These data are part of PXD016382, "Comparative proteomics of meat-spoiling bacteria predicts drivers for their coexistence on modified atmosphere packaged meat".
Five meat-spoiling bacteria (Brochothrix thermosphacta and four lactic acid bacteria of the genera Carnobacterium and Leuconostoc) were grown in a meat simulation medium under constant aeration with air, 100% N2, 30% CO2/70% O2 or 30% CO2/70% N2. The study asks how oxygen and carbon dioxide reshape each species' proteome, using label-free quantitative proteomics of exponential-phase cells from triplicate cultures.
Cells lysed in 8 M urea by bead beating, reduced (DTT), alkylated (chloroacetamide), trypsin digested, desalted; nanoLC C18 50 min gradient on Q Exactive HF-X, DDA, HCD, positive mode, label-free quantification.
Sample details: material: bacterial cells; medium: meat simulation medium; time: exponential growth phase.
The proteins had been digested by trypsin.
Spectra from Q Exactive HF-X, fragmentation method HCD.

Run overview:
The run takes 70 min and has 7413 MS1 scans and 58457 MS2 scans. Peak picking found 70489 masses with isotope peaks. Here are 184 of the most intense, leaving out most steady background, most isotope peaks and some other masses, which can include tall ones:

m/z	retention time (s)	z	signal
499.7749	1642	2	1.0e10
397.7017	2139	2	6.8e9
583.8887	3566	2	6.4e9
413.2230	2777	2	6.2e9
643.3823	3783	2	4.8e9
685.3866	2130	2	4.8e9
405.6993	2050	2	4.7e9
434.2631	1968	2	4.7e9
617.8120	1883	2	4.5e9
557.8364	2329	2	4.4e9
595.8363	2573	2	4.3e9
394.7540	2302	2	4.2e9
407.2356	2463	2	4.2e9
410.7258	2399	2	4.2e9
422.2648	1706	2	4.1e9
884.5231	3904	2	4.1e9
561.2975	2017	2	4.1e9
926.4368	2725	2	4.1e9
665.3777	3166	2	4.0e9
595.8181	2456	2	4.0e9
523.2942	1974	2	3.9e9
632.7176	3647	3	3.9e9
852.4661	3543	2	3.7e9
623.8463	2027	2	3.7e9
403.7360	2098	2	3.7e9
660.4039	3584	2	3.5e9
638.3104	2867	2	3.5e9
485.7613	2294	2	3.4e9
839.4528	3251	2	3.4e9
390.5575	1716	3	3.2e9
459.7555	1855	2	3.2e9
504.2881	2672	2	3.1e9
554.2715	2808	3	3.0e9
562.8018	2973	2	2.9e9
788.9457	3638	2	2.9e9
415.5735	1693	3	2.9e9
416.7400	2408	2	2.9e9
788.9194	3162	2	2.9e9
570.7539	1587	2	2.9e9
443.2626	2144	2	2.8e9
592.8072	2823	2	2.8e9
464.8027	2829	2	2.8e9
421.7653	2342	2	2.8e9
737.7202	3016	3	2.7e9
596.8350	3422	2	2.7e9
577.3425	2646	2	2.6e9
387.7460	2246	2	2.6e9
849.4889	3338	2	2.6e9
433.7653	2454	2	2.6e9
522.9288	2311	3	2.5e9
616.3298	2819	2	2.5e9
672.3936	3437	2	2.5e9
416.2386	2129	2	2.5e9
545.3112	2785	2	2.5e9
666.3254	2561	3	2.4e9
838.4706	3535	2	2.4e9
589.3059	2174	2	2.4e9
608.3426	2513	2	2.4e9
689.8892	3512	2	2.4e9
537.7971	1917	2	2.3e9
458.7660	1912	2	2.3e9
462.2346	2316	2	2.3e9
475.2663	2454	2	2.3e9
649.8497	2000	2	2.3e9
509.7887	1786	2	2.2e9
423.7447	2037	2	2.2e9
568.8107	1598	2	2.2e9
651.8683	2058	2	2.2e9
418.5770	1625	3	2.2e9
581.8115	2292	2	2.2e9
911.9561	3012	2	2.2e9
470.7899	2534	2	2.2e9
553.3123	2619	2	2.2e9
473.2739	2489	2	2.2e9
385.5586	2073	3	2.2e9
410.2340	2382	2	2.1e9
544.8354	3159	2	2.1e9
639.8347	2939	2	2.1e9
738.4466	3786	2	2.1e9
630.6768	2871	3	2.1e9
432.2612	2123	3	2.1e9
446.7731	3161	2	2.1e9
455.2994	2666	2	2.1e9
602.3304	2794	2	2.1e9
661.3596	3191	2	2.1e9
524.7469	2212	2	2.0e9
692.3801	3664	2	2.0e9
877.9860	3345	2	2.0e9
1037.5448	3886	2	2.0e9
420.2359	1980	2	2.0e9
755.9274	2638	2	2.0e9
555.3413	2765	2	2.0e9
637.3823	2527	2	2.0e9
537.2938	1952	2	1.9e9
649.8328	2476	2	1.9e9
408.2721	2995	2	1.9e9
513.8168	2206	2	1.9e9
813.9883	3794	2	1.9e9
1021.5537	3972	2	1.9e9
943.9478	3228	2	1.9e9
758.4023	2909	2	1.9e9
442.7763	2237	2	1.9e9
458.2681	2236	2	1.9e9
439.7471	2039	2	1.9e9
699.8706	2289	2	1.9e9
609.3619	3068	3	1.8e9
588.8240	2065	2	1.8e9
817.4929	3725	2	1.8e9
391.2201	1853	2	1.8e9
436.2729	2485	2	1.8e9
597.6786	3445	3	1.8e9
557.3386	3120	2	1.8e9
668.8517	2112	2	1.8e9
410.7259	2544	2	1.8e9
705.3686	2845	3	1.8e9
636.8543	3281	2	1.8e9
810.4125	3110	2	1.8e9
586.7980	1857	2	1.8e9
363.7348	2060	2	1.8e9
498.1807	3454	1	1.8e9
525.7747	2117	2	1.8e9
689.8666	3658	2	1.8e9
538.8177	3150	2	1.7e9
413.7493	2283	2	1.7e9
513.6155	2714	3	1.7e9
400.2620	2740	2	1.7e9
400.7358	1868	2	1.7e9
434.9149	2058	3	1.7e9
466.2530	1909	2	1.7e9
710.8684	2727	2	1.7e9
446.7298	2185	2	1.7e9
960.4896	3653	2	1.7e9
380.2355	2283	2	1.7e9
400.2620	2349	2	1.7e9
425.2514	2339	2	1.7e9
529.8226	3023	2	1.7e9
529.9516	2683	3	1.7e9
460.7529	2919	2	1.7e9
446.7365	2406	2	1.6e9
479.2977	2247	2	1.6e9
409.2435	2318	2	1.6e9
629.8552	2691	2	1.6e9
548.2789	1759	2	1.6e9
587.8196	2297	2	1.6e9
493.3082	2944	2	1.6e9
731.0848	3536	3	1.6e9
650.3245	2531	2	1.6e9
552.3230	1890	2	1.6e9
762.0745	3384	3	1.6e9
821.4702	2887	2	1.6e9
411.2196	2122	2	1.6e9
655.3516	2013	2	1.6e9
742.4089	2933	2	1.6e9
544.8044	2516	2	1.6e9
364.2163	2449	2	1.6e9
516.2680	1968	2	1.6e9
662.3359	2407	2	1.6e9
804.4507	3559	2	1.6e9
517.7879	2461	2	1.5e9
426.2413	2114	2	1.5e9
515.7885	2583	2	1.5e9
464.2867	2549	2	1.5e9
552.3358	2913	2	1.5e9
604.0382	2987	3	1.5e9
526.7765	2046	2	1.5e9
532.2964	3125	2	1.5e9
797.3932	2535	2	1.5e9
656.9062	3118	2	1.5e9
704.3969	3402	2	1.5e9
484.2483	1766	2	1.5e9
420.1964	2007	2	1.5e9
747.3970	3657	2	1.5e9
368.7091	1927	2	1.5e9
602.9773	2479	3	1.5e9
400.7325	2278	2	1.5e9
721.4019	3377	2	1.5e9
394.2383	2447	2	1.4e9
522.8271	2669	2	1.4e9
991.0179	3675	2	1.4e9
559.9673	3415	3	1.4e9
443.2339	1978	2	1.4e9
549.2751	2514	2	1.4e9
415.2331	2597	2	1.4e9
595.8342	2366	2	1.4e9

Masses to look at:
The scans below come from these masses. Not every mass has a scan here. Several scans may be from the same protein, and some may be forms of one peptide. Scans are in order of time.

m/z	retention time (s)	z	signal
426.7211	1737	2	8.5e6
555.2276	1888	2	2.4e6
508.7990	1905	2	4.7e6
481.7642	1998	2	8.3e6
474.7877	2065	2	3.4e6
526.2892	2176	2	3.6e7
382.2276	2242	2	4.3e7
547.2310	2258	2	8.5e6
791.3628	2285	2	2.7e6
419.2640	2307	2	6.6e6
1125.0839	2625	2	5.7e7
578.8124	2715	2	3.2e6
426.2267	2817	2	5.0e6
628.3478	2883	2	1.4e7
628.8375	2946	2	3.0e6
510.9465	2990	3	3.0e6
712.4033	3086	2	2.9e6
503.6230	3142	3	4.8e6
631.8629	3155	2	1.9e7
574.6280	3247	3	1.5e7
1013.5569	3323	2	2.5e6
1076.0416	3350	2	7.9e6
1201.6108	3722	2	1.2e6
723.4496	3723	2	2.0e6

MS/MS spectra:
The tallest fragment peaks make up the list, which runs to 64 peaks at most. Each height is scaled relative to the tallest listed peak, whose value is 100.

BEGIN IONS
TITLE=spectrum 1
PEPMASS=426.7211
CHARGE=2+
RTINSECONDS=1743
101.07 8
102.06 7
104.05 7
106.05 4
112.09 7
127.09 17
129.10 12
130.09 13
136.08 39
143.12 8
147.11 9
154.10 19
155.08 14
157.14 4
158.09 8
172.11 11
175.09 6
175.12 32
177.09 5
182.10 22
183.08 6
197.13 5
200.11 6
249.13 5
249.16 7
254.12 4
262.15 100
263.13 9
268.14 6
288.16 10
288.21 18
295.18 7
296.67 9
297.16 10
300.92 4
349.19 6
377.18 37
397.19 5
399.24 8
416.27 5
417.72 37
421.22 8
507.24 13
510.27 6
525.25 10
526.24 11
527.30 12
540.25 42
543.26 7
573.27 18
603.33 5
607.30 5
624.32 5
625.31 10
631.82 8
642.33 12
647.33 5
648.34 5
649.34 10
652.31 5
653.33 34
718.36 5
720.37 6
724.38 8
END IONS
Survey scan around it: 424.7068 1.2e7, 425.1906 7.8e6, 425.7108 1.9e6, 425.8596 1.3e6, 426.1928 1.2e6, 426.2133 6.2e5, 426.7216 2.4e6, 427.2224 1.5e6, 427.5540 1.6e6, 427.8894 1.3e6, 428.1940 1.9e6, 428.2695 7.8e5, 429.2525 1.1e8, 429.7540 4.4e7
Best hit: QALYDSR
Posterior probability: 99%
From: Putative peptidoglycan glycosyltransferase (Penicillin-binding protein) (BTBSAS_210019, A0A2X0QIQ3)
Assignments: 175.12 -> y1 | 262.15 -> y2 | 377.18 -> y3 | 540.25 -> y4 | 653.33 -> y5 | 724.38 -> y6 | 200.11 -> b2 | 158.09 -> y1-NH3 | 182.10 -> b2-H2O | 183.08 -> b2-NH3 | 295.18 -> b3-H2O | 573.27 -> b5-H2O | 101.07 -> a1 | 172.11 -> a2 | 417.72 -> p-H2O(2+) | 112.09 -> immonium R-NH3 | 136.08 -> immonium Y

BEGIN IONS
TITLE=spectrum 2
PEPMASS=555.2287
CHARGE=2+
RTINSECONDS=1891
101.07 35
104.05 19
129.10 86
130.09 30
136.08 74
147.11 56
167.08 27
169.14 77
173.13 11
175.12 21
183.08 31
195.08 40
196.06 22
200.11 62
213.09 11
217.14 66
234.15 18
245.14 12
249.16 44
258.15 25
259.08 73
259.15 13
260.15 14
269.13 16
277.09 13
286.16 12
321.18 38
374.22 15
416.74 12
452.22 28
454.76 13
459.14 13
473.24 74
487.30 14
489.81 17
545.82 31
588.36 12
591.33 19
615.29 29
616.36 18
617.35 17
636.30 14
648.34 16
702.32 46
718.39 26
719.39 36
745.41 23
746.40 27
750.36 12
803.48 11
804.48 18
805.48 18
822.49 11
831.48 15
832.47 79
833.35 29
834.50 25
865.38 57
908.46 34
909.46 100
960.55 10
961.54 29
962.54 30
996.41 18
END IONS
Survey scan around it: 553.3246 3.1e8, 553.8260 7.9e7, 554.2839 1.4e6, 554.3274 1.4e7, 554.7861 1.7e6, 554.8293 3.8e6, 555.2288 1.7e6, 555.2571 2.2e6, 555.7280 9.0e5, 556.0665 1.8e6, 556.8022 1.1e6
Best hit: EM(+15.99)MSYMSSK
Posterior probability: 99%
From: Putative peptidoglycan glycosyltransferase (Penicillin-binding protein) (BTBSAS_210019, A0A2X0QIQ3)
Assignments: 147.11 -> y1 | 234.15 -> y2 | 321.18 -> y3 | 452.22 -> y4 | 615.29 -> y5 | 702.32 -> y6 | 277.09 -> b2 | 129.10 -> y1-H2O | 130.09 -> y1-NH3 | 213.09 -> b2-CH4SO | 259.08 -> b2-H2O | 104.05 -> immonium M | 136.08 -> immonium Y
Probable co-eluting peptide: LMDNYPNDK, 2+, precursor 555.26. Ions: 245.14 -> b2 | 473.24 -> y4 | 636.30 -> y5 | 750.36 -> y6 | 865.38 -> y7

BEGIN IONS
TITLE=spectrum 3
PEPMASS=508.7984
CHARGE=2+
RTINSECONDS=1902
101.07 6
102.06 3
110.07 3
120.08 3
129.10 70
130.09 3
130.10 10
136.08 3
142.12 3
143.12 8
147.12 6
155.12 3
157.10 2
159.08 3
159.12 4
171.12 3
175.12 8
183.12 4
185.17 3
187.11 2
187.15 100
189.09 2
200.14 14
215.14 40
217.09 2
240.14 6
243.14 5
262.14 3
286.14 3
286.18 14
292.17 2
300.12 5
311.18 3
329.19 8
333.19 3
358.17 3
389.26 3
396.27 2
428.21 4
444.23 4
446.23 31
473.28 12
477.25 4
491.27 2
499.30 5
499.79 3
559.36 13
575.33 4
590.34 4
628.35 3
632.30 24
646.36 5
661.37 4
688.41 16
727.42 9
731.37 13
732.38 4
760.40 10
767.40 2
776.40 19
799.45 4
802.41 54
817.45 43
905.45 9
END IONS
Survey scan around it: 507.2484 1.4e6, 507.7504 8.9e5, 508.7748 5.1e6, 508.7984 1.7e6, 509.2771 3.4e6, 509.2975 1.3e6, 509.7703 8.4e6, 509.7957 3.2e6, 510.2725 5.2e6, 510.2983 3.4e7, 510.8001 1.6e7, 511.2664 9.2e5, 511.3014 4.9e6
Best hit: AKEEGLTLR
Posterior probability: 99%
From: LLM class flavin-dependent oxidoreductase (CNY62_04940, A0A1D2KG42)
Assignments: 175.12 -> y1 | 389.26 -> y3 | 559.36 -> y5 | 688.41 -> y6 | 817.45 -> y7 | 473.28 -> y8(2+) | 200.14 -> b2 | 329.19 -> b3 | 799.45 -> y7-H2O | 183.12 -> b2-NH3 | 311.18 -> b3-H2O | 499.79 -> p-H2O(2+) | 102.06 -> immonium E
Probable co-eluting peptide: IEDALNSTR, 2+, precursor 509.77. Ions: 243.14 -> b2 | 358.17 -> b3 | 477.25 -> y4 | 590.34 -> y5 | 661.37 -> y6 | 776.40 -> y7 | 905.45 -> y8

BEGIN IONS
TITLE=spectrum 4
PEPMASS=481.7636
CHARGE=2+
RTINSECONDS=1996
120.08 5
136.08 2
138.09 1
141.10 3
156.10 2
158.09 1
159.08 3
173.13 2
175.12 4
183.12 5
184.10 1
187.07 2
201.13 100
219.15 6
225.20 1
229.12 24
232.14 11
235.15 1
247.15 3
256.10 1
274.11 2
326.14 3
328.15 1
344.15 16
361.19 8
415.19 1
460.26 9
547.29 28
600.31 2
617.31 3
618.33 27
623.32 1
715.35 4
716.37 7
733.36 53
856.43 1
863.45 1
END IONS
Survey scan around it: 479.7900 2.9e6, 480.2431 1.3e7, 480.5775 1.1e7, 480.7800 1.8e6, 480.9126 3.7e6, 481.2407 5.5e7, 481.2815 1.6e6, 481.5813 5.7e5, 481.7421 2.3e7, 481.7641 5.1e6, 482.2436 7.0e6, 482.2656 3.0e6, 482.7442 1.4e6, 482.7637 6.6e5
Best hit: VFVNNVDR
Posterior probability: 90%
From: Phage tail protein (CNY62_01465, A0A1D2L715)
Assignments: 175.12 -> y1 | 617.31 -> y5 | 716.37 -> y6 | 863.45 -> y7 | 247.15 -> b2 | 460.26 -> b4 | 158.09 -> y1-NH3 | 219.15 -> a2 | 120.08 -> immonium F
Probable co-eluting peptide: DLDASVEGR, 2+, precursor 481.24. Ions: 229.12 -> b2 | 232.14 -> y2 | 344.15 -> b3 | 361.19 -> y3 | 415.19 -> b4 | 547.29 -> y5 | 618.33 -> y6 | 733.36 -> y7

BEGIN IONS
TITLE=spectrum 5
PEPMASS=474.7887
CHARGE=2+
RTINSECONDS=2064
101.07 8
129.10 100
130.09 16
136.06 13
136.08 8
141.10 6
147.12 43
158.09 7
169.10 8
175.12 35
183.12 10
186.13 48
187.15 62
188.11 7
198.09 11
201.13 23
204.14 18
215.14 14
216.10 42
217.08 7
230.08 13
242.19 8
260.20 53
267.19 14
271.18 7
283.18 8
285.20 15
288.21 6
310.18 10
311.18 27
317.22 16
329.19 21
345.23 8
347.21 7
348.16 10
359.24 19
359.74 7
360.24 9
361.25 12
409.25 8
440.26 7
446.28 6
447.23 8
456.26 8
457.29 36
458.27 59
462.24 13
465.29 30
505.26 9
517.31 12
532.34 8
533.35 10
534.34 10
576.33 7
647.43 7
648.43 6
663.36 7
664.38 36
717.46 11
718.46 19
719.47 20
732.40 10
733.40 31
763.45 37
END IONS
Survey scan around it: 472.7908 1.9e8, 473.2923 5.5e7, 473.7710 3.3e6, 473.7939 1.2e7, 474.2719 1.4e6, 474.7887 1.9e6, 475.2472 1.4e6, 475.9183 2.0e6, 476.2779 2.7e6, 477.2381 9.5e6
Best hit: GKVFAEIGK
Posterior probability: 99%
From: Putative peptidoglycan glycosyltransferase (Penicillin-binding protein) (BTBSAS_210019, A0A2X0QIQ3)
Assignments: 147.12 -> y1 | 204.14 -> y2 | 317.22 -> y3 | 517.31 -> y5 | 664.38 -> y6 | 763.45 -> y7 | 446.28 -> y8(2+) | 186.13 -> b2 | 285.20 -> b3 | 129.10 -> y1-H2O | 130.09 -> y1-NH3 | 169.10 -> b2-NH3 | 267.19 -> b3-H2O | 348.16 -> FAE internal | 447.23 -> VFAE internal

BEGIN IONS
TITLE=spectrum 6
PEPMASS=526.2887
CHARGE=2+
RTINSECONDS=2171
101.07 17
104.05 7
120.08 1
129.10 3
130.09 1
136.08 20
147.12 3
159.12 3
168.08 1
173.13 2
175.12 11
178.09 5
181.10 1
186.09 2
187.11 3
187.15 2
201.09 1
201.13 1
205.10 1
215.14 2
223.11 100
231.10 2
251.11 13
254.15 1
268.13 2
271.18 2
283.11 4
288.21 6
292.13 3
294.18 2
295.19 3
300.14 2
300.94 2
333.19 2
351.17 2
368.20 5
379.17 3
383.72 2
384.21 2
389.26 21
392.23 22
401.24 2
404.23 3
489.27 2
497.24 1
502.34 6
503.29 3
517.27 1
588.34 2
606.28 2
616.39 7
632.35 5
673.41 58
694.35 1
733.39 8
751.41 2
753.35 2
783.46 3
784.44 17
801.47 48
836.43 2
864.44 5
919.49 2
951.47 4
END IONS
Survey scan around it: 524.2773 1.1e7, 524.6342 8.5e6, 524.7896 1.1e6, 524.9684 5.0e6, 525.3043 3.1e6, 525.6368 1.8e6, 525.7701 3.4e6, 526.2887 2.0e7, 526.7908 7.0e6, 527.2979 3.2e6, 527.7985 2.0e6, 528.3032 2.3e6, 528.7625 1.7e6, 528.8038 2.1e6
Best hit: SYQGNITIR
Posterior probability: 99%
From: Putative peptidoglycan glycosyltransferase (Penicillin-binding protein) (BTBSAS_210019, A0A2X0QIQ3)
Assignments: 175.12 -> y1 | 288.21 -> y2 | 389.26 -> y3 | 502.34 -> y4 | 616.39 -> y5 | 673.41 -> y6 | 801.47 -> y7 | 401.24 -> y7(2+) | 251.11 -> b2 | 379.17 -> b3 | 271.18 -> y2-NH3 | 783.46 -> y7-H2O | 784.44 -> y7-NH3 | 392.23 -> y7-H2O(2+) | 223.11 -> a2 | 351.17 -> a3 | 186.09 -> QG internal | 187.15 -> IT-CO internal | 215.14 -> IT internal | 292.13 -> YQ internal | 300.14 -> QGN internal | 101.07 -> immonium Q | 136.08 -> immonium Y

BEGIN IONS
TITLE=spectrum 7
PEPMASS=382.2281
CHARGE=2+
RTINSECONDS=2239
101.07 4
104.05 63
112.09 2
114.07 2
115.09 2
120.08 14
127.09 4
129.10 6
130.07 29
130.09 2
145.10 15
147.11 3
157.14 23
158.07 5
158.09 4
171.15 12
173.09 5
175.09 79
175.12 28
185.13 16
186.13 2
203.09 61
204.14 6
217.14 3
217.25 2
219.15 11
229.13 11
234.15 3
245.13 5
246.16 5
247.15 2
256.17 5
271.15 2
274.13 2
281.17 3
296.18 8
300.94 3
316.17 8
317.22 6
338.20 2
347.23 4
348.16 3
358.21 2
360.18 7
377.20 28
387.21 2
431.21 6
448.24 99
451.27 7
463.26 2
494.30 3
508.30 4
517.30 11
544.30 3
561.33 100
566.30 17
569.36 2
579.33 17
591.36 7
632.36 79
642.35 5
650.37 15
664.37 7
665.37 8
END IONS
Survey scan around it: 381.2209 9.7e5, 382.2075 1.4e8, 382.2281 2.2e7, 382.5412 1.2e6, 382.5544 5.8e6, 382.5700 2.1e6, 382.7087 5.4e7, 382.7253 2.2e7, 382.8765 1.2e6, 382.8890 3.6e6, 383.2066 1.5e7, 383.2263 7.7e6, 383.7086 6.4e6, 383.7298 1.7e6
Against scan 5, the neutral mass is about 185.12 Da lighter. Shared peaks include scan 5's y1, y2, y3, y5 and y6.
Best hit: VFAEIGK
Posterior probability: 80%
From: Putative peptidoglycan glycosyltransferase (Penicillin-binding protein) (BTBSAS_210019, A0A2X0QIQ3), if the peptide is right
Assignments: 147.11 -> y1 | 204.14 -> y2 | 317.22 -> y3 | 517.30 -> y5 | 664.37 -> y6 | 247.15 -> b2 | 129.10 -> y1-H2O | 130.09 -> y1-NH3 | 186.13 -> y2-H2O | 219.15 -> a2 | 120.08 -> immonium F

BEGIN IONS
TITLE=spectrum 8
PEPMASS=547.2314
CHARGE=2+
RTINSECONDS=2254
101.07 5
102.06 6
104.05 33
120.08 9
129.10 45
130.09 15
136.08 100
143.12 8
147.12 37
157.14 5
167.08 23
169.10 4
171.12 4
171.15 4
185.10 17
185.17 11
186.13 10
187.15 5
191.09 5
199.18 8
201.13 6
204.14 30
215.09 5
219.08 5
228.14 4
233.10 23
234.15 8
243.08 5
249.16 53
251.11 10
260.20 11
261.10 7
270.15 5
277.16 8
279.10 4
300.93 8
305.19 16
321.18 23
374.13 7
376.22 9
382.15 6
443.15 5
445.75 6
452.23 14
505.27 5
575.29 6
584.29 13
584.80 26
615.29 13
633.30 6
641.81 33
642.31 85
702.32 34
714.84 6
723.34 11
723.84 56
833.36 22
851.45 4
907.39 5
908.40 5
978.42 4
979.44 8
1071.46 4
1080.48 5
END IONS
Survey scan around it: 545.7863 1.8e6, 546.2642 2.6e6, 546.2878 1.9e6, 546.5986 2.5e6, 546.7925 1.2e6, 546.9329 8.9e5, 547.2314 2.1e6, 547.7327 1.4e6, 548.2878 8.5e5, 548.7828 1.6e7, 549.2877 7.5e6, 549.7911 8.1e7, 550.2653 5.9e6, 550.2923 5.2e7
Compared with scan 2, the neutral mass is about 15.99 Da lighter. The peaks in common include that scan's y1, y2, y3, y4, y5 and y6. Moved by the same mass: that scan's b2 to 261.10.
Best hit: EMMSYMSSK
Posterior probability: 99%
From: Putative peptidoglycan glycosyltransferase (Penicillin-binding protein) (BTBSAS_210019, A0A2X0QIQ3)
Assignments: 147.12 -> y1 | 234.15 -> y2 | 321.18 -> y3 | 452.23 -> y4 | 615.29 -> y5 | 702.32 -> y6 | 833.36 -> y7 | 261.10 -> b2 | 129.10 -> y1-H2O | 130.09 -> y1-NH3 | 243.08 -> b2-H2O | 374.13 -> b3-H2O | 102.06 -> a1 | 233.10 -> a2 | 382.15 -> MSY internal | 104.05 -> immonium M | 136.08 -> immonium Y

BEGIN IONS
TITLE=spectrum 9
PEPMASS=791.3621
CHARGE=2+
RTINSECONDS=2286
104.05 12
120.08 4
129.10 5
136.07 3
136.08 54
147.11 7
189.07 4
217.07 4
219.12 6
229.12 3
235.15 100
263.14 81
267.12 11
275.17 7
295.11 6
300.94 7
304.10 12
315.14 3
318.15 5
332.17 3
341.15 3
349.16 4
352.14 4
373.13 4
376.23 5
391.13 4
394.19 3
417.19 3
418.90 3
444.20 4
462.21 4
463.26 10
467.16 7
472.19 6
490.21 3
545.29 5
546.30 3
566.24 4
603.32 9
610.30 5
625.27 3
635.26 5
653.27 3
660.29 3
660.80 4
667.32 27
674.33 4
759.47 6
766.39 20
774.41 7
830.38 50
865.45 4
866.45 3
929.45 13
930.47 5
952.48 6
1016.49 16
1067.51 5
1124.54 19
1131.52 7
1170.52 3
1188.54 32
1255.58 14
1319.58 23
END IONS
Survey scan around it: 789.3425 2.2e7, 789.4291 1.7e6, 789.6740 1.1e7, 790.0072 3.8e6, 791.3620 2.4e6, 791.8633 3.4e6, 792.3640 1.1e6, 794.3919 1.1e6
Best hit: VYMGDSVYGM(+15.99)STGAK
Posterior probability: 99%
From: Putative peptidoglycan glycosyltransferase (Penicillin-binding protein) (BTBSAS_210019, A0A2X0QIQ3)
Assignments: 147.11 -> y1 | 275.17 -> y3 | 376.23 -> y4 | 463.26 -> y5 | 610.30 -> y6 | 667.32 -> y7 | 830.38 -> y8 | 929.45 -> y9 | 1016.49 -> y10 | 1131.52 -> y11 | 1188.54 -> y12 | 1319.58 -> y13 | 660.29 -> y13(2+) | 263.14 -> b2 | 394.19 -> b3 | 566.24 -> b5 | 653.27 -> b6 | 129.10 -> y1-H2O | 546.30 -> y6-CH4SO | 603.32 -> y7-CH4SO | 766.39 -> y8-CH4SO | 865.45 -> y9-CH4SO | 952.48 -> y10-CH4SO | 1067.51 -> y11-CH4SO | 1124.54 -> y12-CH4SO | 1170.52 -> y12-H2O | 1255.58 -> y13-CH4SO | 635.26 -> b6-H2O | 235.15 -> a2 | 625.27 -> a6 | 189.07 -> MG internal | 267.12 -> YM-CO internal | 295.11 -> YM internal | 304.10 -> MGD internal | 352.14 -> YMG internal | 391.13 -> MGDS internal | 467.16 -> YMGD internal | 104.05 -> immonium M | 136.08 -> immonium Y | 660.80 -> y13(2+) 13C

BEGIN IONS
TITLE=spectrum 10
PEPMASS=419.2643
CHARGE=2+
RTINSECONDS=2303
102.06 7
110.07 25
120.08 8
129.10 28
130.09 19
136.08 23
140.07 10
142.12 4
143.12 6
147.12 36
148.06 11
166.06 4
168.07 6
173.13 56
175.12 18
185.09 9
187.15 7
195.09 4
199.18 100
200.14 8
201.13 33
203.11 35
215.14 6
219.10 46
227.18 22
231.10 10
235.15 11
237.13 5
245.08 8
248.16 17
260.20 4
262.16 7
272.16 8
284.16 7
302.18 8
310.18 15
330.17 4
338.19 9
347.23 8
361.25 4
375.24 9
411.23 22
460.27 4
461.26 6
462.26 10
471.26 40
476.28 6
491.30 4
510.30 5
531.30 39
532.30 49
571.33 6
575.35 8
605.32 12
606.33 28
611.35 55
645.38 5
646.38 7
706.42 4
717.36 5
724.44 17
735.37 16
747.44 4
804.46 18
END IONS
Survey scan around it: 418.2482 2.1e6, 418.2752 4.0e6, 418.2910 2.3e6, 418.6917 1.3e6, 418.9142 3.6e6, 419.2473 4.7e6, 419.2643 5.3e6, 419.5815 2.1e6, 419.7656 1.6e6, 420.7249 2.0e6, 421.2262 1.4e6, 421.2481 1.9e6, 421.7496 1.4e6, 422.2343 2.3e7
Best hit: IITVTYK
Posterior probability: 99%
From: Phage tail protein (CNY62_01465, A0A1D2L715)
Assignments: 147.12 -> y1 | 310.18 -> y2 | 411.23 -> y3 | 510.30 -> y4 | 611.35 -> y5 | 724.44 -> y6 | 227.18 -> b2 | 129.10 -> y1-H2O | 130.09 -> y1-NH3 | 706.42 -> y6-H2O | 199.18 -> a2 | 284.16 -> TVT-H2O internal | 302.18 -> TVT internal | 136.08 -> immonium Y

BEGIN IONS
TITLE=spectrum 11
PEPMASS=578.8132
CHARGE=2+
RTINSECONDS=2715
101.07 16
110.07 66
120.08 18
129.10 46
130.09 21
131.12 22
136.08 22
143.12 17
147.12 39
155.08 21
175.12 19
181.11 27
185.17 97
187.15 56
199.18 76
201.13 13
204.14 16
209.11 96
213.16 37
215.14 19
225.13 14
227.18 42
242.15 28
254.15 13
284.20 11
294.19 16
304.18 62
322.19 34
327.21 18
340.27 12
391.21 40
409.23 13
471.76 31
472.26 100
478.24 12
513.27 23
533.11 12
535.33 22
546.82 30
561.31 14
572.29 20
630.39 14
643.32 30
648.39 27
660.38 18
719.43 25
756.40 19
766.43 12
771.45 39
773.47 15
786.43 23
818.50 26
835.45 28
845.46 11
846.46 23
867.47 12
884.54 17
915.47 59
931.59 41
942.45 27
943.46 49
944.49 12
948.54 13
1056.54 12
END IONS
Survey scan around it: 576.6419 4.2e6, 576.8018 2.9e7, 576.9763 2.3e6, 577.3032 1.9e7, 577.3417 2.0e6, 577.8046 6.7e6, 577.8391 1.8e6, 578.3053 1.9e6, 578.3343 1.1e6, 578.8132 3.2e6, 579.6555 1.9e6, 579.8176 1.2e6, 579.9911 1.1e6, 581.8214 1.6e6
Best hit: IQETLYFSR
Posterior probability: 90%
From: Mga helix-turn-helix domain-containing protein (CNY62_07355, A0A1D2LGC1)
Assignments: 175.12 -> y1 | 409.23 -> y3 | 572.29 -> y4 | 786.43 -> y6 | 915.47 -> y7 | 242.15 -> b2 | 513.27 -> y8-H2O(2+) | 225.13 -> b2-NH3 | 101.07 -> immonium Q | 120.08 -> immonium F | 136.08 -> immonium Y
Probable co-eluting peptide: HALPFLSPM(+15.99)K, 2+, precursor 578.82. Ions: 147.12 -> y1 | 209.11 -> b2 | 322.19 -> b3 | 391.21 -> y3 | 478.24 -> y4 | 766.43 -> b7 | 835.45 -> y7 | 948.54 -> y8

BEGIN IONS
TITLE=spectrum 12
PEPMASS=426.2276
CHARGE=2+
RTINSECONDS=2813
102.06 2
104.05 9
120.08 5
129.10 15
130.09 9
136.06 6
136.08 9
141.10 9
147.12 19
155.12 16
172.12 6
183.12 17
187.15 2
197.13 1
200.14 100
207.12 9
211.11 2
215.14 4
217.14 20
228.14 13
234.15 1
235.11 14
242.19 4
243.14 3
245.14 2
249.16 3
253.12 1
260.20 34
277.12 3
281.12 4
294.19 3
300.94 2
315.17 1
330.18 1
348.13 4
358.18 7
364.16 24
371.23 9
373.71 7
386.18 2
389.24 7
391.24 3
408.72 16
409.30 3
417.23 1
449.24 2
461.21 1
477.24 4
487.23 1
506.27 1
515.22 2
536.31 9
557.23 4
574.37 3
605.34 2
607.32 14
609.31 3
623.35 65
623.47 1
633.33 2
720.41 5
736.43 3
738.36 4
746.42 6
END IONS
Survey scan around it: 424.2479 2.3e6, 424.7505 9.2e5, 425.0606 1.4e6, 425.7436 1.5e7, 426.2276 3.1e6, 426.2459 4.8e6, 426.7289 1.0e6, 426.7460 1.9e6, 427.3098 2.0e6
Best hit: MITDMLK
Posterior probability: 99%
From: Putative peptidoglycan glycosyltransferase (Penicillin-binding protein) (BTBSAS_210019, A0A2X0QIQ3)
Assignments: 147.12 -> y1 | 260.20 -> y2 | 391.24 -> y3 | 506.27 -> y4 | 607.32 -> y5 | 720.41 -> y6 | 245.14 -> b2 | 461.21 -> b4 | 129.10 -> y1-H2O | 130.09 -> y1-NH3 | 242.19 -> y2-H2O | 217.14 -> a2 | 348.13 -> TDM internal | 104.05 -> immonium M

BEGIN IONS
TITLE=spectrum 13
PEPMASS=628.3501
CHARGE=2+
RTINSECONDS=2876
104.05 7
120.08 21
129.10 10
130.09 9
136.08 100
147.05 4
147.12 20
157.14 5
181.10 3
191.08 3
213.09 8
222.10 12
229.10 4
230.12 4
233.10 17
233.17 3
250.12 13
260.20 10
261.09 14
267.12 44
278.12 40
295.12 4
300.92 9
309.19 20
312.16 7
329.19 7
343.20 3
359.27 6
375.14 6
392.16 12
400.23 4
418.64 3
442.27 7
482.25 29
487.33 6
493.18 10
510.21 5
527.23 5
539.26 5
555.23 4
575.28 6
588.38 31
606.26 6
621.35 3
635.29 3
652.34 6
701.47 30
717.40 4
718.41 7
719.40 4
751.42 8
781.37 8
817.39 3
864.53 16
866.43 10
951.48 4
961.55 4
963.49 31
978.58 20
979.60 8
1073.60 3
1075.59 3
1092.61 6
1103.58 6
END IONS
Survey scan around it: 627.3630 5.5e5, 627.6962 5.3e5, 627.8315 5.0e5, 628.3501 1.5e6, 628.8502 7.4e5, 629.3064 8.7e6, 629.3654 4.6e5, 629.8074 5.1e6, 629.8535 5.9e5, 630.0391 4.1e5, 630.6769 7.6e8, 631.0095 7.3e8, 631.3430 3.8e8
Best hit: YNNYITQVIK
Posterior probability: 99%
From: Putative peptidoglycan glycosyltransferase (Penicillin-binding protein) (BTBSAS_210019, A0A2X0QIQ3)
Assignments: 147.12 -> y1 | 260.20 -> y2 | 359.27 -> y3 | 487.33 -> y4 | 588.38 -> y5 | 701.47 -> y6 | 864.53 -> y7 | 978.58 -> y8 | 278.12 -> b2 | 392.16 -> b3 | 555.23 -> b4 | 129.10 -> y1-H2O | 130.09 -> y1-NH3 | 961.55 -> y8-NH3 | 1075.59 -> y9-NH3 | 261.09 -> b2-NH3 | 375.14 -> b3-NH3 | 250.12 -> a2 | 527.23 -> a4 | 229.10 -> NN internal | 230.12 -> TQ internal | 329.19 -> TQV internal | 343.20 -> ITQ internal | 442.27 -> ITQV internal | 136.08 -> immonium Y
Probable co-eluting peptide: MYPDVLNYDK, 2+, precursor 629.30. Ions: 295.12 -> b2 | 539.26 -> y4 | 652.34 -> y5 | 866.43 -> y7 | 963.49 -> y8

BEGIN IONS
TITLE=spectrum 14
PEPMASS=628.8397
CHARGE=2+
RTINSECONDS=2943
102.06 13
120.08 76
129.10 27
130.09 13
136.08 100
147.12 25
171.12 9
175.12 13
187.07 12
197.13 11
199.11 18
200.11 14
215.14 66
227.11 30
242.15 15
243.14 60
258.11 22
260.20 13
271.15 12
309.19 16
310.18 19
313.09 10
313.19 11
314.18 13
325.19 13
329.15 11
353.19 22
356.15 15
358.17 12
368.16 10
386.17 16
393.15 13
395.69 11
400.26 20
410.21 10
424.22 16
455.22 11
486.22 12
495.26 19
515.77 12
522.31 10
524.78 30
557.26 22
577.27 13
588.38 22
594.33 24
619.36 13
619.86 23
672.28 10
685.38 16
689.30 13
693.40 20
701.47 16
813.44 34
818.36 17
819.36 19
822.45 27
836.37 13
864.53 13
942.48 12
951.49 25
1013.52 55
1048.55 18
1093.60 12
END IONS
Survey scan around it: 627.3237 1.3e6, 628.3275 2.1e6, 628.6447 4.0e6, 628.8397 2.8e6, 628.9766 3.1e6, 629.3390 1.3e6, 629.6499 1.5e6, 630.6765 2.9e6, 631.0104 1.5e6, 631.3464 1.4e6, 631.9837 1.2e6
Against scan 13, the neutral mass is about 0.98 Da heavier. The peaks in common include that scan's y1, y2, y5, y6 and y7. Moved by the same mass: scan 13's b3 to 393.15.
Best hit: YN(+0.98)NYITQVIK
Posterior probability: 75%
Other candidates: YNN(+0.98)YITQVIK 15%
The site of the modification is ambiguous.
From: Putative peptidoglycan glycosyltransferase (Penicillin-binding protein) (BTBSAS_210019, A0A2X0QIQ3)
Assignments (best match): 147.12 -> y1 | 260.20 -> y2 | 588.38 -> y5 | 701.47 -> y6 | 864.53 -> y7 | 1093.60 -> y9 | 393.15 -> b3 | 129.10 -> y1-H2O | 130.09 -> y1-NH3 | 136.08 -> immonium Y

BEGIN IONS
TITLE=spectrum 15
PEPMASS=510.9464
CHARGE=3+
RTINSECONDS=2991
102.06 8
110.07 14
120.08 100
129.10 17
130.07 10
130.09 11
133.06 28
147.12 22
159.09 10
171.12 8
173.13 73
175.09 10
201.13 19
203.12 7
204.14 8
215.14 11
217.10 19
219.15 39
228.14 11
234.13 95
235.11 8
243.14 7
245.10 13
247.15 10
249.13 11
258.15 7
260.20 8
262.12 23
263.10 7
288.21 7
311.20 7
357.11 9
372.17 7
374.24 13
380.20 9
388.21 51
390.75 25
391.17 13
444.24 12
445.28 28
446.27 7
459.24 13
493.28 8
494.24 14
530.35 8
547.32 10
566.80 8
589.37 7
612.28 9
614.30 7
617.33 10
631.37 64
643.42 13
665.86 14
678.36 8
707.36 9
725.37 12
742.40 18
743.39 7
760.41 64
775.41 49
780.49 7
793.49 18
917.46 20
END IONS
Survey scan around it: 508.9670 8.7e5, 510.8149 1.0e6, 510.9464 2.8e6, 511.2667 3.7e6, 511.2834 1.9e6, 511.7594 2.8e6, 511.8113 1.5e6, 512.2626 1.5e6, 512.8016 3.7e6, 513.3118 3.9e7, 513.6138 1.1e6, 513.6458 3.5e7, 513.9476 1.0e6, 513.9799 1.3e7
Best hit: SLPTFMHQSILEK
Posterior probability: 90%
From: Cys-tRNA(Pro)/Cys-tRNA(Cys) deacylase (CNY62_07370, A0A1D2LT20)
Assignments: 147.12 -> y1 | 589.37 -> y5 | 566.80 -> y9(2+) | 617.33 -> y10(2+) | 665.86 -> y11(2+) | 444.24 -> y11(3+) | 201.13 -> b2 | 129.10 -> y1-H2O | 130.09 -> y1-NH3 | 258.15 -> y2-H2O | 173.13 -> a2 | 102.06 -> immonium E | 110.07 -> immonium H | 120.08 -> immonium F
Probable co-eluting peptide: NFEWANLK, 2+, precursor 511.27. Ions: 260.20 -> y2 | 262.12 -> b2 | 374.24 -> y3 | 391.17 -> b3 | 445.28 -> y4 | 631.37 -> y5 | 760.41 -> y6

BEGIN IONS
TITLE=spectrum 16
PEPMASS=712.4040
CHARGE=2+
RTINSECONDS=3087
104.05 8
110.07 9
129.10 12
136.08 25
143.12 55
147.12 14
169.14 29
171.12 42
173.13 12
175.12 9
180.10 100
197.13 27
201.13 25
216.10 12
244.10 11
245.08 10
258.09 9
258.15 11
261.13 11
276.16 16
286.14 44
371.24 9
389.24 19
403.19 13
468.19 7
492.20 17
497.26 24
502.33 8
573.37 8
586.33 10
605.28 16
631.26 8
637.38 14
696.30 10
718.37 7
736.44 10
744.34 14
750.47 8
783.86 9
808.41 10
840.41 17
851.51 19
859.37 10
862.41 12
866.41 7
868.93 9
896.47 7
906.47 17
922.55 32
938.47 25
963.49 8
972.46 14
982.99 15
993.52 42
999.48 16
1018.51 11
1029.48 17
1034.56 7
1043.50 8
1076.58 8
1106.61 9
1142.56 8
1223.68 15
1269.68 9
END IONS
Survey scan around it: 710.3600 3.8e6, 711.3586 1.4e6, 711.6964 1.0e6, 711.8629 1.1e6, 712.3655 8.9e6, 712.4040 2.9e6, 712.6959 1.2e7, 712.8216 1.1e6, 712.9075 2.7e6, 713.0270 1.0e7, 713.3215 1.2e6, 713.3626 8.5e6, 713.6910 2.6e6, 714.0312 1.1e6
Best hit: VTSDVATLSIVYR
Posterior probability: 99%
From: Phage tail protein (CNY62_01465, A0A1D2L715)
Assignments: 175.12 -> y1 | 637.38 -> y5 | 750.47 -> y6 | 851.51 -> y7 | 922.55 -> y8 | 1223.68 -> y11 | 201.13 -> b2 | 403.19 -> b4 | 173.13 -> a2 | 136.08 -> immonium Y
Probable co-eluting peptide: VADIGSDHAYLPC(+57.02)YAIIEK, 3+, precursor 712.37. Ions: 147.12 -> y1 | 171.12 -> b2 | 276.16 -> y2 | 286.14 -> b3 | 389.24 -> y3 | 502.33 -> y4 | 573.37 -> y5 | 736.44 -> y6 | 866.41 -> b9 | 896.47 -> y7 | 993.52 -> y8 | 1029.48 -> b10 | 1106.61 -> y9 | 1142.56 -> b11 | 1269.68 -> y10

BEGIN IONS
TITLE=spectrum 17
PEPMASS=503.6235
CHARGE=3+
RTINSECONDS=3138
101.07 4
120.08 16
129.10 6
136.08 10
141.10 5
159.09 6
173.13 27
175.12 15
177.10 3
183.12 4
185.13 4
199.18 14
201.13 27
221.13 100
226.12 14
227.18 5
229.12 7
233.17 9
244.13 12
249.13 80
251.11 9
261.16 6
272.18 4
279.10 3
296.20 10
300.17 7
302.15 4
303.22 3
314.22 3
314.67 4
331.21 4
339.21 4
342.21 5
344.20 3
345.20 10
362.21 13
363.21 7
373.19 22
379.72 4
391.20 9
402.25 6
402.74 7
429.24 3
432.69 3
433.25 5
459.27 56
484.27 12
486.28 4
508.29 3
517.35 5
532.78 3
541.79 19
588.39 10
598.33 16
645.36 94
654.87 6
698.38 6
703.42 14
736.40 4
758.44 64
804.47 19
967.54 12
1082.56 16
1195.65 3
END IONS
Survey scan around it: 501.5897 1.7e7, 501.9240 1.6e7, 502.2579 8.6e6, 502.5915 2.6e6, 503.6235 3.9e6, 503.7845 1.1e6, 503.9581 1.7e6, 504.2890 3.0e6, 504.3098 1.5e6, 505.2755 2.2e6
Best hit: LSLLDYTDATIKR
Posterior probability: 99%
From: Putative peptidoglycan glycosyltransferase (Penicillin-binding protein) (BTBSAS_210019, A0A2X0QIQ3)
Assignments: 175.12 -> y1 | 303.22 -> y2 | 517.35 -> y4 | 588.39 -> y5 | 703.42 -> y6 | 804.47 -> y7 | 402.74 -> y7(2+) | 967.54 -> y8 | 484.27 -> y8(2+) | 1082.56 -> y9 | 541.79 -> y9(2+) | 1195.65 -> y10 | 598.33 -> y10(2+) | 654.87 -> y11(2+) | 698.38 -> y12(2+) | 201.13 -> b2 | 314.22 -> b3 | 532.78 -> y9-H2O(2+) | 183.12 -> b2-H2O | 296.20 -> b3-H2O | 173.13 -> a2 | 342.21 -> LLD internal | 429.24 -> SLLD internal | 136.08 -> immonium Y

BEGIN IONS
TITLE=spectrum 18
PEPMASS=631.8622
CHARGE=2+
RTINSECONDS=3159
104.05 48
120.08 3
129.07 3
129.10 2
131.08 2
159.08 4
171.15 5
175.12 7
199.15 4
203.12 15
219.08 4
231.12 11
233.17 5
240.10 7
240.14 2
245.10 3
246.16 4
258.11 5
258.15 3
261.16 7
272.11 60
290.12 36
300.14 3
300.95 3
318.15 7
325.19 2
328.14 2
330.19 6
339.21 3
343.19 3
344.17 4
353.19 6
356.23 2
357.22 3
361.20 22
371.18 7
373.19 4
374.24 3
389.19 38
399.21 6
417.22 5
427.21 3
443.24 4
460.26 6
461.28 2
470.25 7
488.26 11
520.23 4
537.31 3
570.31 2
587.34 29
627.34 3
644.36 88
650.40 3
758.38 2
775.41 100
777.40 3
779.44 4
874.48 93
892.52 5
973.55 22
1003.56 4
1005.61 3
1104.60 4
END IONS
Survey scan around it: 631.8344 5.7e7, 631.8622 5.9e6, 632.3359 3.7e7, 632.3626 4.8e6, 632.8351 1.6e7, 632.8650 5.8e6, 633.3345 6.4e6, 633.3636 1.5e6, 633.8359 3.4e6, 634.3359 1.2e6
Best hit: EQILEIYINK
Posterior probability: 90%
From: Putative peptidoglycan glycosyltransferase (Penicillin-binding protein) (BTBSAS_210019, A0A2X0QIQ3)
Assignments: 261.16 -> y2 | 374.24 -> y3 | 537.31 -> y4 | 650.40 -> y5 | 779.44 -> y6 | 892.52 -> y7 | 1005.61 -> y8 | 258.11 -> b2 | 129.10 -> y1-H2O | 357.22 -> y3-NH3 | 240.10 -> b2-H2O | 353.19 -> b3-H2O
Probable co-eluting peptide: ASMVVMGPMLAR, 2+, precursor 631.84. Ions: 159.08 -> b2 | 175.12 -> y1 | 246.16 -> y2 | 290.12 -> b3 | 389.19 -> b4 | 488.26 -> b5 | 587.34 -> y5 | 644.36 -> y6 | 775.41 -> y7 | 874.48 -> y8 | 973.55 -> y9

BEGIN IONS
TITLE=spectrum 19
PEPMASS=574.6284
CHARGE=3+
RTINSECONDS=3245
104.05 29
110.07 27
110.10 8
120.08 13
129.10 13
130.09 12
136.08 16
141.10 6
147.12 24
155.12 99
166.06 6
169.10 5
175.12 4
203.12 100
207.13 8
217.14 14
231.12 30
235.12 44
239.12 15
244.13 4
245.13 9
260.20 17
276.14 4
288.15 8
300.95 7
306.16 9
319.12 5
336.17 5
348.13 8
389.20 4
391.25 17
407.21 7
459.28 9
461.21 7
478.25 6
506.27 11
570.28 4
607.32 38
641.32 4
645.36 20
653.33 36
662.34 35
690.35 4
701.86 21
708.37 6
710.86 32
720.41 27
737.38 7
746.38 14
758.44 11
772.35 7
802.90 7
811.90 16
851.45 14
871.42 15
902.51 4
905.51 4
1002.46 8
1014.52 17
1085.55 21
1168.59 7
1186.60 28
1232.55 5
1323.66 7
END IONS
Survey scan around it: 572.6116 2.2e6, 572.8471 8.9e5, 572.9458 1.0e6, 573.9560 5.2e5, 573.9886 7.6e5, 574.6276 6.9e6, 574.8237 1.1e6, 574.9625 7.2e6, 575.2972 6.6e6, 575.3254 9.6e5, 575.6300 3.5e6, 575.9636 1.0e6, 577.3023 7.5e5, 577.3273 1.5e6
Compared with scan 12, this peptide measures about 870.42 Da heavier. Recurring here: that scan's y1, y2, y3, y4, y5 and y6.
Best hit: VMAPHTAYMITDMLK
Posterior probability: 99%
From: Putative peptidoglycan glycosyltransferase (Penicillin-binding protein) (BTBSAS_210019, A0A2X0QIQ3)
Assignments: 147.12 -> y1 | 260.20 -> y2 | 391.25 -> y3 | 506.27 -> y4 | 607.32 -> y5 | 720.41 -> y6 | 851.45 -> y7 | 1014.52 -> y8 | 1085.55 -> y9 | 1186.60 -> y10 | 1323.66 -> y11 | 662.34 -> y11(2+) | 710.86 -> y12(2+) | 746.38 -> y13(2+) | 811.90 -> y14(2+) | 231.12 -> b2 | 871.42 -> b8 | 1002.46 -> b9 | 129.10 -> y1-H2O | 130.09 -> y1-NH3 | 1168.59 -> y10-H2O | 653.33 -> y11-H2O(2+) | 701.86 -> y12-H2O(2+) | 737.38 -> y13-H2O(2+) | 802.90 -> y14-H2O(2+) | 690.35 -> b7-H2O | 203.12 -> a2 | 141.10 -> AP-CO internal | 169.10 -> AP internal | 207.13 -> PH-CO internal | 217.14 -> MI-CO internal | 235.12 -> PH internal | 239.12 -> HT internal | 245.13 -> MI internal | 306.16 -> APH internal | 336.17 -> PHT internal | 348.13 -> TDM internal | 407.21 -> APHT internal | 461.21 -> MITD internal | 570.28 -> PHTAY internal | 104.05 -> immonium M | 110.07 -> immonium H | 136.08 -> immonium Y
Probable co-eluting peptide: AATFIWGAGVR, 2+, precursor 574.82. Ions: 175.12 -> y1 | 244.13 -> b3 | 459.28 -> y5 | 645.36 -> y6 | 758.44 -> y7 | 905.51 -> y8

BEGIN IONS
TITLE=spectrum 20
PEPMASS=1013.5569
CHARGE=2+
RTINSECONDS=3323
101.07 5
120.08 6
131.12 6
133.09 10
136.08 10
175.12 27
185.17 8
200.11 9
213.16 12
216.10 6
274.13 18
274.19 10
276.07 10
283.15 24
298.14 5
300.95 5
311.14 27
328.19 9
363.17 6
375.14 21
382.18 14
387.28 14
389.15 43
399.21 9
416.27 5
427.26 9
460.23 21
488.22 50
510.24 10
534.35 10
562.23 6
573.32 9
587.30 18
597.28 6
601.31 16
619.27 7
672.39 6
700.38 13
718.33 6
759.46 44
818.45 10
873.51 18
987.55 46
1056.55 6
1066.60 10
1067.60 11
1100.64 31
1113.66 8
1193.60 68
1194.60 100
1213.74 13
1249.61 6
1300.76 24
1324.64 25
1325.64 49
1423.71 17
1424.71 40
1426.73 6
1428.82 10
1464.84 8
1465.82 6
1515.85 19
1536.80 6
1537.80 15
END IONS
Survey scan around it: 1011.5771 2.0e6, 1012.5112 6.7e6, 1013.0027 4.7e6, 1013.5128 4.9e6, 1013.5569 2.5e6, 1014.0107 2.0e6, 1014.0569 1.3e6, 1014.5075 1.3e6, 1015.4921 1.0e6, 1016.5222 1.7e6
Best hit: FYAQSQSLINNPQFLVR as its M+1 isotope
Posterior probability: 90%
From: TetR/AcrR family transcriptional regulator (CNY62_08620, A0A1D2LXV7)
Assignments: 175.12 -> y1 | 274.19 -> y2 | 387.28 -> y3 | 534.35 -> y4 | 759.46 -> y6 | 873.51 -> y7 | 987.55 -> y8 | 1100.64 -> y9 | 1300.76 -> y11 | 1428.82 -> y12 | 1515.85 -> y13 | 311.14 -> b2 | 382.18 -> b3 | 510.24 -> b4 | 1249.61 -> b11-NH3 | 283.15 -> a2 | 363.17 -> YAQ internal | 101.07 -> immonium Q | 120.08 -> immonium F | 136.08 -> immonium Y

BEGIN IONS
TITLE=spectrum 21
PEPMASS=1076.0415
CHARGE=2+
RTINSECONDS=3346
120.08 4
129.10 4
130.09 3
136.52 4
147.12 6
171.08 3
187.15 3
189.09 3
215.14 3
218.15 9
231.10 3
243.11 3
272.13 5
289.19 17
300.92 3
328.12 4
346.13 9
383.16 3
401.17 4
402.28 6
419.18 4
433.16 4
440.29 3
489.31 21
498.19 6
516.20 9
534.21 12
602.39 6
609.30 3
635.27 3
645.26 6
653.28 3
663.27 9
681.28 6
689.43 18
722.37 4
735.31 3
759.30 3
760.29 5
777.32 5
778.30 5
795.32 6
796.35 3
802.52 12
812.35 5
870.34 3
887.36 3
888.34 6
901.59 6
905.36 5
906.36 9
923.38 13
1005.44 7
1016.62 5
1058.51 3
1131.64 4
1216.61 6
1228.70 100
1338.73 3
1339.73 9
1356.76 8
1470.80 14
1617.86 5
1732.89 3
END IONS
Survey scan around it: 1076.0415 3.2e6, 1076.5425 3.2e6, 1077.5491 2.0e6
Best hit: TSTEDFNQPDDVLSLSIAAK
Posterior probability: 99%
From: Putative peptidoglycan glycosyltransferase (Penicillin-binding protein) (BTBSAS_210019, A0A2X0QIQ3)
Assignments: 147.12 -> y1 | 218.15 -> y2 | 289.19 -> y3 | 402.28 -> y4 | 489.31 -> y5 | 602.39 -> y6 | 689.43 -> y7 | 802.52 -> y8 | 901.59 -> y9 | 1016.62 -> y10 | 1131.64 -> y11 | 1228.70 -> y12 | 1356.76 -> y13 | 1470.80 -> y14 | 1617.86 -> y15 | 1732.89 -> y16 | 189.09 -> b2 | 419.18 -> b4 | 534.21 -> b5 | 681.28 -> b6 | 795.32 -> b7 | 923.38 -> b8 | 129.10 -> y1-H2O | 130.09 -> y1-NH3 | 1338.73 -> y13-H2O | 1339.73 -> y13-NH3 | 171.08 -> b2-H2O | 272.13 -> b3-H2O | 401.17 -> b4-H2O | 516.20 -> b5-H2O | 663.27 -> b6-H2O | 777.32 -> b7-H2O | 778.30 -> b7-NH3 | 905.36 -> b8-H2O | 906.36 -> b8-NH3 | 653.28 -> a6 | 231.10 -> TE internal | 243.11 -> NQ internal | 328.12 -> PDD internal | 346.13 -> TED internal | 433.16 -> STED internal | 120.08 -> immonium F

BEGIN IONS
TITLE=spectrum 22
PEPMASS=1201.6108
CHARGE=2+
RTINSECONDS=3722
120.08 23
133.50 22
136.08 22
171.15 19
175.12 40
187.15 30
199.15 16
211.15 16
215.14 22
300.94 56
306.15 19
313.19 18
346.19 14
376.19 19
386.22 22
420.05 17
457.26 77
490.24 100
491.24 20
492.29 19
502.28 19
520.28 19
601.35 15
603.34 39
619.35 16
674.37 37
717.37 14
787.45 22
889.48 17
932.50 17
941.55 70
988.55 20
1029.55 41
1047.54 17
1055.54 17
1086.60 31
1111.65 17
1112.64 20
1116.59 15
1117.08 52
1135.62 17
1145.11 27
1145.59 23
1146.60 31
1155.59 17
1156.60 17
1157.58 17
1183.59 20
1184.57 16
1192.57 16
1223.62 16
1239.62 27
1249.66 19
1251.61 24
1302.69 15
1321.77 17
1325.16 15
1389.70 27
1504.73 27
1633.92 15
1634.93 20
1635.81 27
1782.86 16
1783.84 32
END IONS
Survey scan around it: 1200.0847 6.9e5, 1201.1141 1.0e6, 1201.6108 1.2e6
Best hit: LTTGFVFMDSTN(+0.98)GEILAIGSGNR as its M+1 isotope
Posterior probability: 90%
From: Putative peptidoglycan glycosyltransferase (Penicillin-binding protein) (BTBSAS_210019, A0A2X0QIQ3)
Assignments: 175.12 -> y1 | 346.19 -> y3 | 490.24 -> y5 | 603.34 -> y6 | 674.37 -> y7 | 787.45 -> y8 | 1086.60 -> y11 | 1302.69 -> y13 | 1389.70 -> y14 | 1504.73 -> y15 | 1635.81 -> y16 | 1782.86 -> y17 | 215.14 -> b2 | 520.28 -> b5 | 619.35 -> b6 | 502.28 -> b5-H2O | 601.35 -> b6-H2O | 187.15 -> a2 | 492.29 -> a5 | 306.15 -> TGF internal | 120.08 -> immonium F

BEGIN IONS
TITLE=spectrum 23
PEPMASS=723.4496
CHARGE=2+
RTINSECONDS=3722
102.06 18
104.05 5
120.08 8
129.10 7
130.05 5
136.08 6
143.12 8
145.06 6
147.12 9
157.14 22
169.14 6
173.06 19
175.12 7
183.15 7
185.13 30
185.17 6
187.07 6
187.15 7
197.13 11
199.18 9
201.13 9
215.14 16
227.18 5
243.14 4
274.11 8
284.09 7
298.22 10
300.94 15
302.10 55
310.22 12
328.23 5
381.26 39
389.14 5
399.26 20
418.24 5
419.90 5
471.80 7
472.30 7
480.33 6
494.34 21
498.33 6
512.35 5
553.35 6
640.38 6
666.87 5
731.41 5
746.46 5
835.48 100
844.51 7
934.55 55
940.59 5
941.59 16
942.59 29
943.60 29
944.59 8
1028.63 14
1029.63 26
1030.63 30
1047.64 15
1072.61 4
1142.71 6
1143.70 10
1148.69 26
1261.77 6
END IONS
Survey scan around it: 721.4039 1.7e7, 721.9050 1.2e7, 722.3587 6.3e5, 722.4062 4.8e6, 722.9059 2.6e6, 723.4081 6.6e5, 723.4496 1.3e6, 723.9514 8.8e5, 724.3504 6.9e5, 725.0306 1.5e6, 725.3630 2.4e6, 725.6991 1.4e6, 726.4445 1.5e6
Best hit: AIITIVPISYLSR
Posterior probability: 99%
From: Mga helix-turn-helix domain-containing protein (CNY62_07355, A0A1D2LGC1)
Assignments: 175.12 -> y1 | 835.48 -> y7 | 418.24 -> y7(2+) | 934.55 -> y8 | 1047.64 -> y9 | 1148.69 -> y10 | 1261.77 -> y11 | 185.13 -> b2 | 298.22 -> b3 | 399.26 -> b4 | 512.35 -> b5 | 1029.63 -> y9-H2O | 381.26 -> b4-H2O | 494.34 -> b5-H2O | 157.14 -> a2 | 169.14 -> VP-CO internal | 187.15 -> IT-CO internal | 197.13 -> VP internal | 199.18 -> II-CO internal | 201.13 -> IS internal | 215.14 -> IT internal | 227.18 -> II internal | 310.22 -> IVP internal | 328.23 -> IIT internal | 136.08 -> immonium Y | 1030.63 -> y9-H2O 13C

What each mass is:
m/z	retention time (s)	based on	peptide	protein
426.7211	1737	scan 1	QALYDSR	Putative peptidoglycan glycosyltransferase (Penicillin-binding protein) (A0A2X0QIQ3)
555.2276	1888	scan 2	EM(+15.99)MSYMSSK	Putative peptidoglycan glycosyltransferase (Penicillin-binding protein) (A0A2X0QIQ3)
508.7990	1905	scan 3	AKEEGLTLR	LLM class flavin-dependent oxidoreductase (A0A1D2KG42)
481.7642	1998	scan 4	VFVNNVDR	Phage tail protein (A0A1D2L715)
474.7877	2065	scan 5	GKVFAEIGK	Putative peptidoglycan glycosyltransferase (Penicillin-binding protein) (A0A2X0QIQ3)
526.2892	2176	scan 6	SYQGNITIR	Putative peptidoglycan glycosyltransferase (Penicillin-binding protein) (A0A2X0QIQ3)
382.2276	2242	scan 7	VFAEIGK (uncertain)	Putative peptidoglycan glycosyltransferase (Penicillin-binding protein) (A0A2X0QIQ3), if the peptide is right
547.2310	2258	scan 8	EMMSYMSSK	Putative peptidoglycan glycosyltransferase (Penicillin-binding protein) (A0A2X0QIQ3)
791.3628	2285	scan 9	VYMGDSVYGM(+15.99)STGAK	Putative peptidoglycan glycosyltransferase (Penicillin-binding protein) (A0A2X0QIQ3)
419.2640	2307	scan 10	IITVTYK	Phage tail protein (A0A1D2L715)
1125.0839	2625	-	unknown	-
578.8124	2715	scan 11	IQETLYFSR	Mga helix-turn-helix domain-containing protein (A0A1D2LGC1)
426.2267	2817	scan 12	MITDMLK	Putative peptidoglycan glycosyltransferase (Penicillin-binding protein) (A0A2X0QIQ3)
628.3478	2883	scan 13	YNNYITQVIK	Putative peptidoglycan glycosyltransferase (Penicillin-binding protein) (A0A2X0QIQ3)
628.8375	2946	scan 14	YN(+0.98)NYITQVIK (site uncertain)	Putative peptidoglycan glycosyltransferase (Penicillin-binding protein) (A0A2X0QIQ3)
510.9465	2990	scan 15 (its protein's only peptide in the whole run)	SLPTFMHQSILEK	Cys-tRNA(Pro)/Cys-tRNA(Cys) deacylase (A0A1D2LT20) (rests on one peptide)
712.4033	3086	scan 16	VTSDVATLSIVYR	Phage tail protein (A0A1D2L715)
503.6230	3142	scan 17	LSLLDYTDATIKR	Putative peptidoglycan glycosyltransferase (Penicillin-binding protein) (A0A2X0QIQ3)
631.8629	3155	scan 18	EQILEIYINK	Putative peptidoglycan glycosyltransferase (Penicillin-binding protein) (A0A2X0QIQ3)
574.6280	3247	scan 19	VMAPHTAYMITDMLK	Putative peptidoglycan glycosyltransferase (Penicillin-binding protein) (A0A2X0QIQ3)
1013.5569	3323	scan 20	FYAQSQSLINNPQFLVR as its M+1 isotope	TetR/AcrR family transcriptional regulator (A0A1D2LXV7)
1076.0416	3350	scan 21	TSTEDFNQPDDVLSLSIAAK	Putative peptidoglycan glycosyltransferase (Penicillin-binding protein) (A0A2X0QIQ3)
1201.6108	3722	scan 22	LTTGFVFMDSTN(+0.98)GEILAIGSGNR as its M+1 isotope	Putative peptidoglycan glycosyltransferase (Penicillin-binding protein) (A0A2X0QIQ3)
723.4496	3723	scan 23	AIITIVPISYLSR	Mga helix-turn-helix domain-containing protein (A0A1D2LGC1)

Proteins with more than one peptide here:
- Scans 1, 2, 5, 6, 8, 9, 12, 13, 14, 17, 18, 19, 21 and 22: 12 peptides of Putative peptidoglycan glycosyltransferase (Penicillin-binding protein) (BTBSAS_210019, A0A2X0QIQ3). These scans cover residues 88-96, 161-173, 191-215, 304-313, 359-381, 445-460, 548-562 and 646-674 of its 797 residues. Scan 7 may belong here too.
- Scans 4, 10 and 16: 3 peptides of Phage tail protein (CNY62_01465, A0A1D2L715). These scans cover residues 72-78, 211-218 and 239-251 of its 255 residues.
- Scans 11 and 23: 2 peptides of Mga helix-turn-helix domain-containing protein (CNY62_07355, A0A1D2LGC1). These scans cover residues 249-257 and 378-390 of its 478 residues.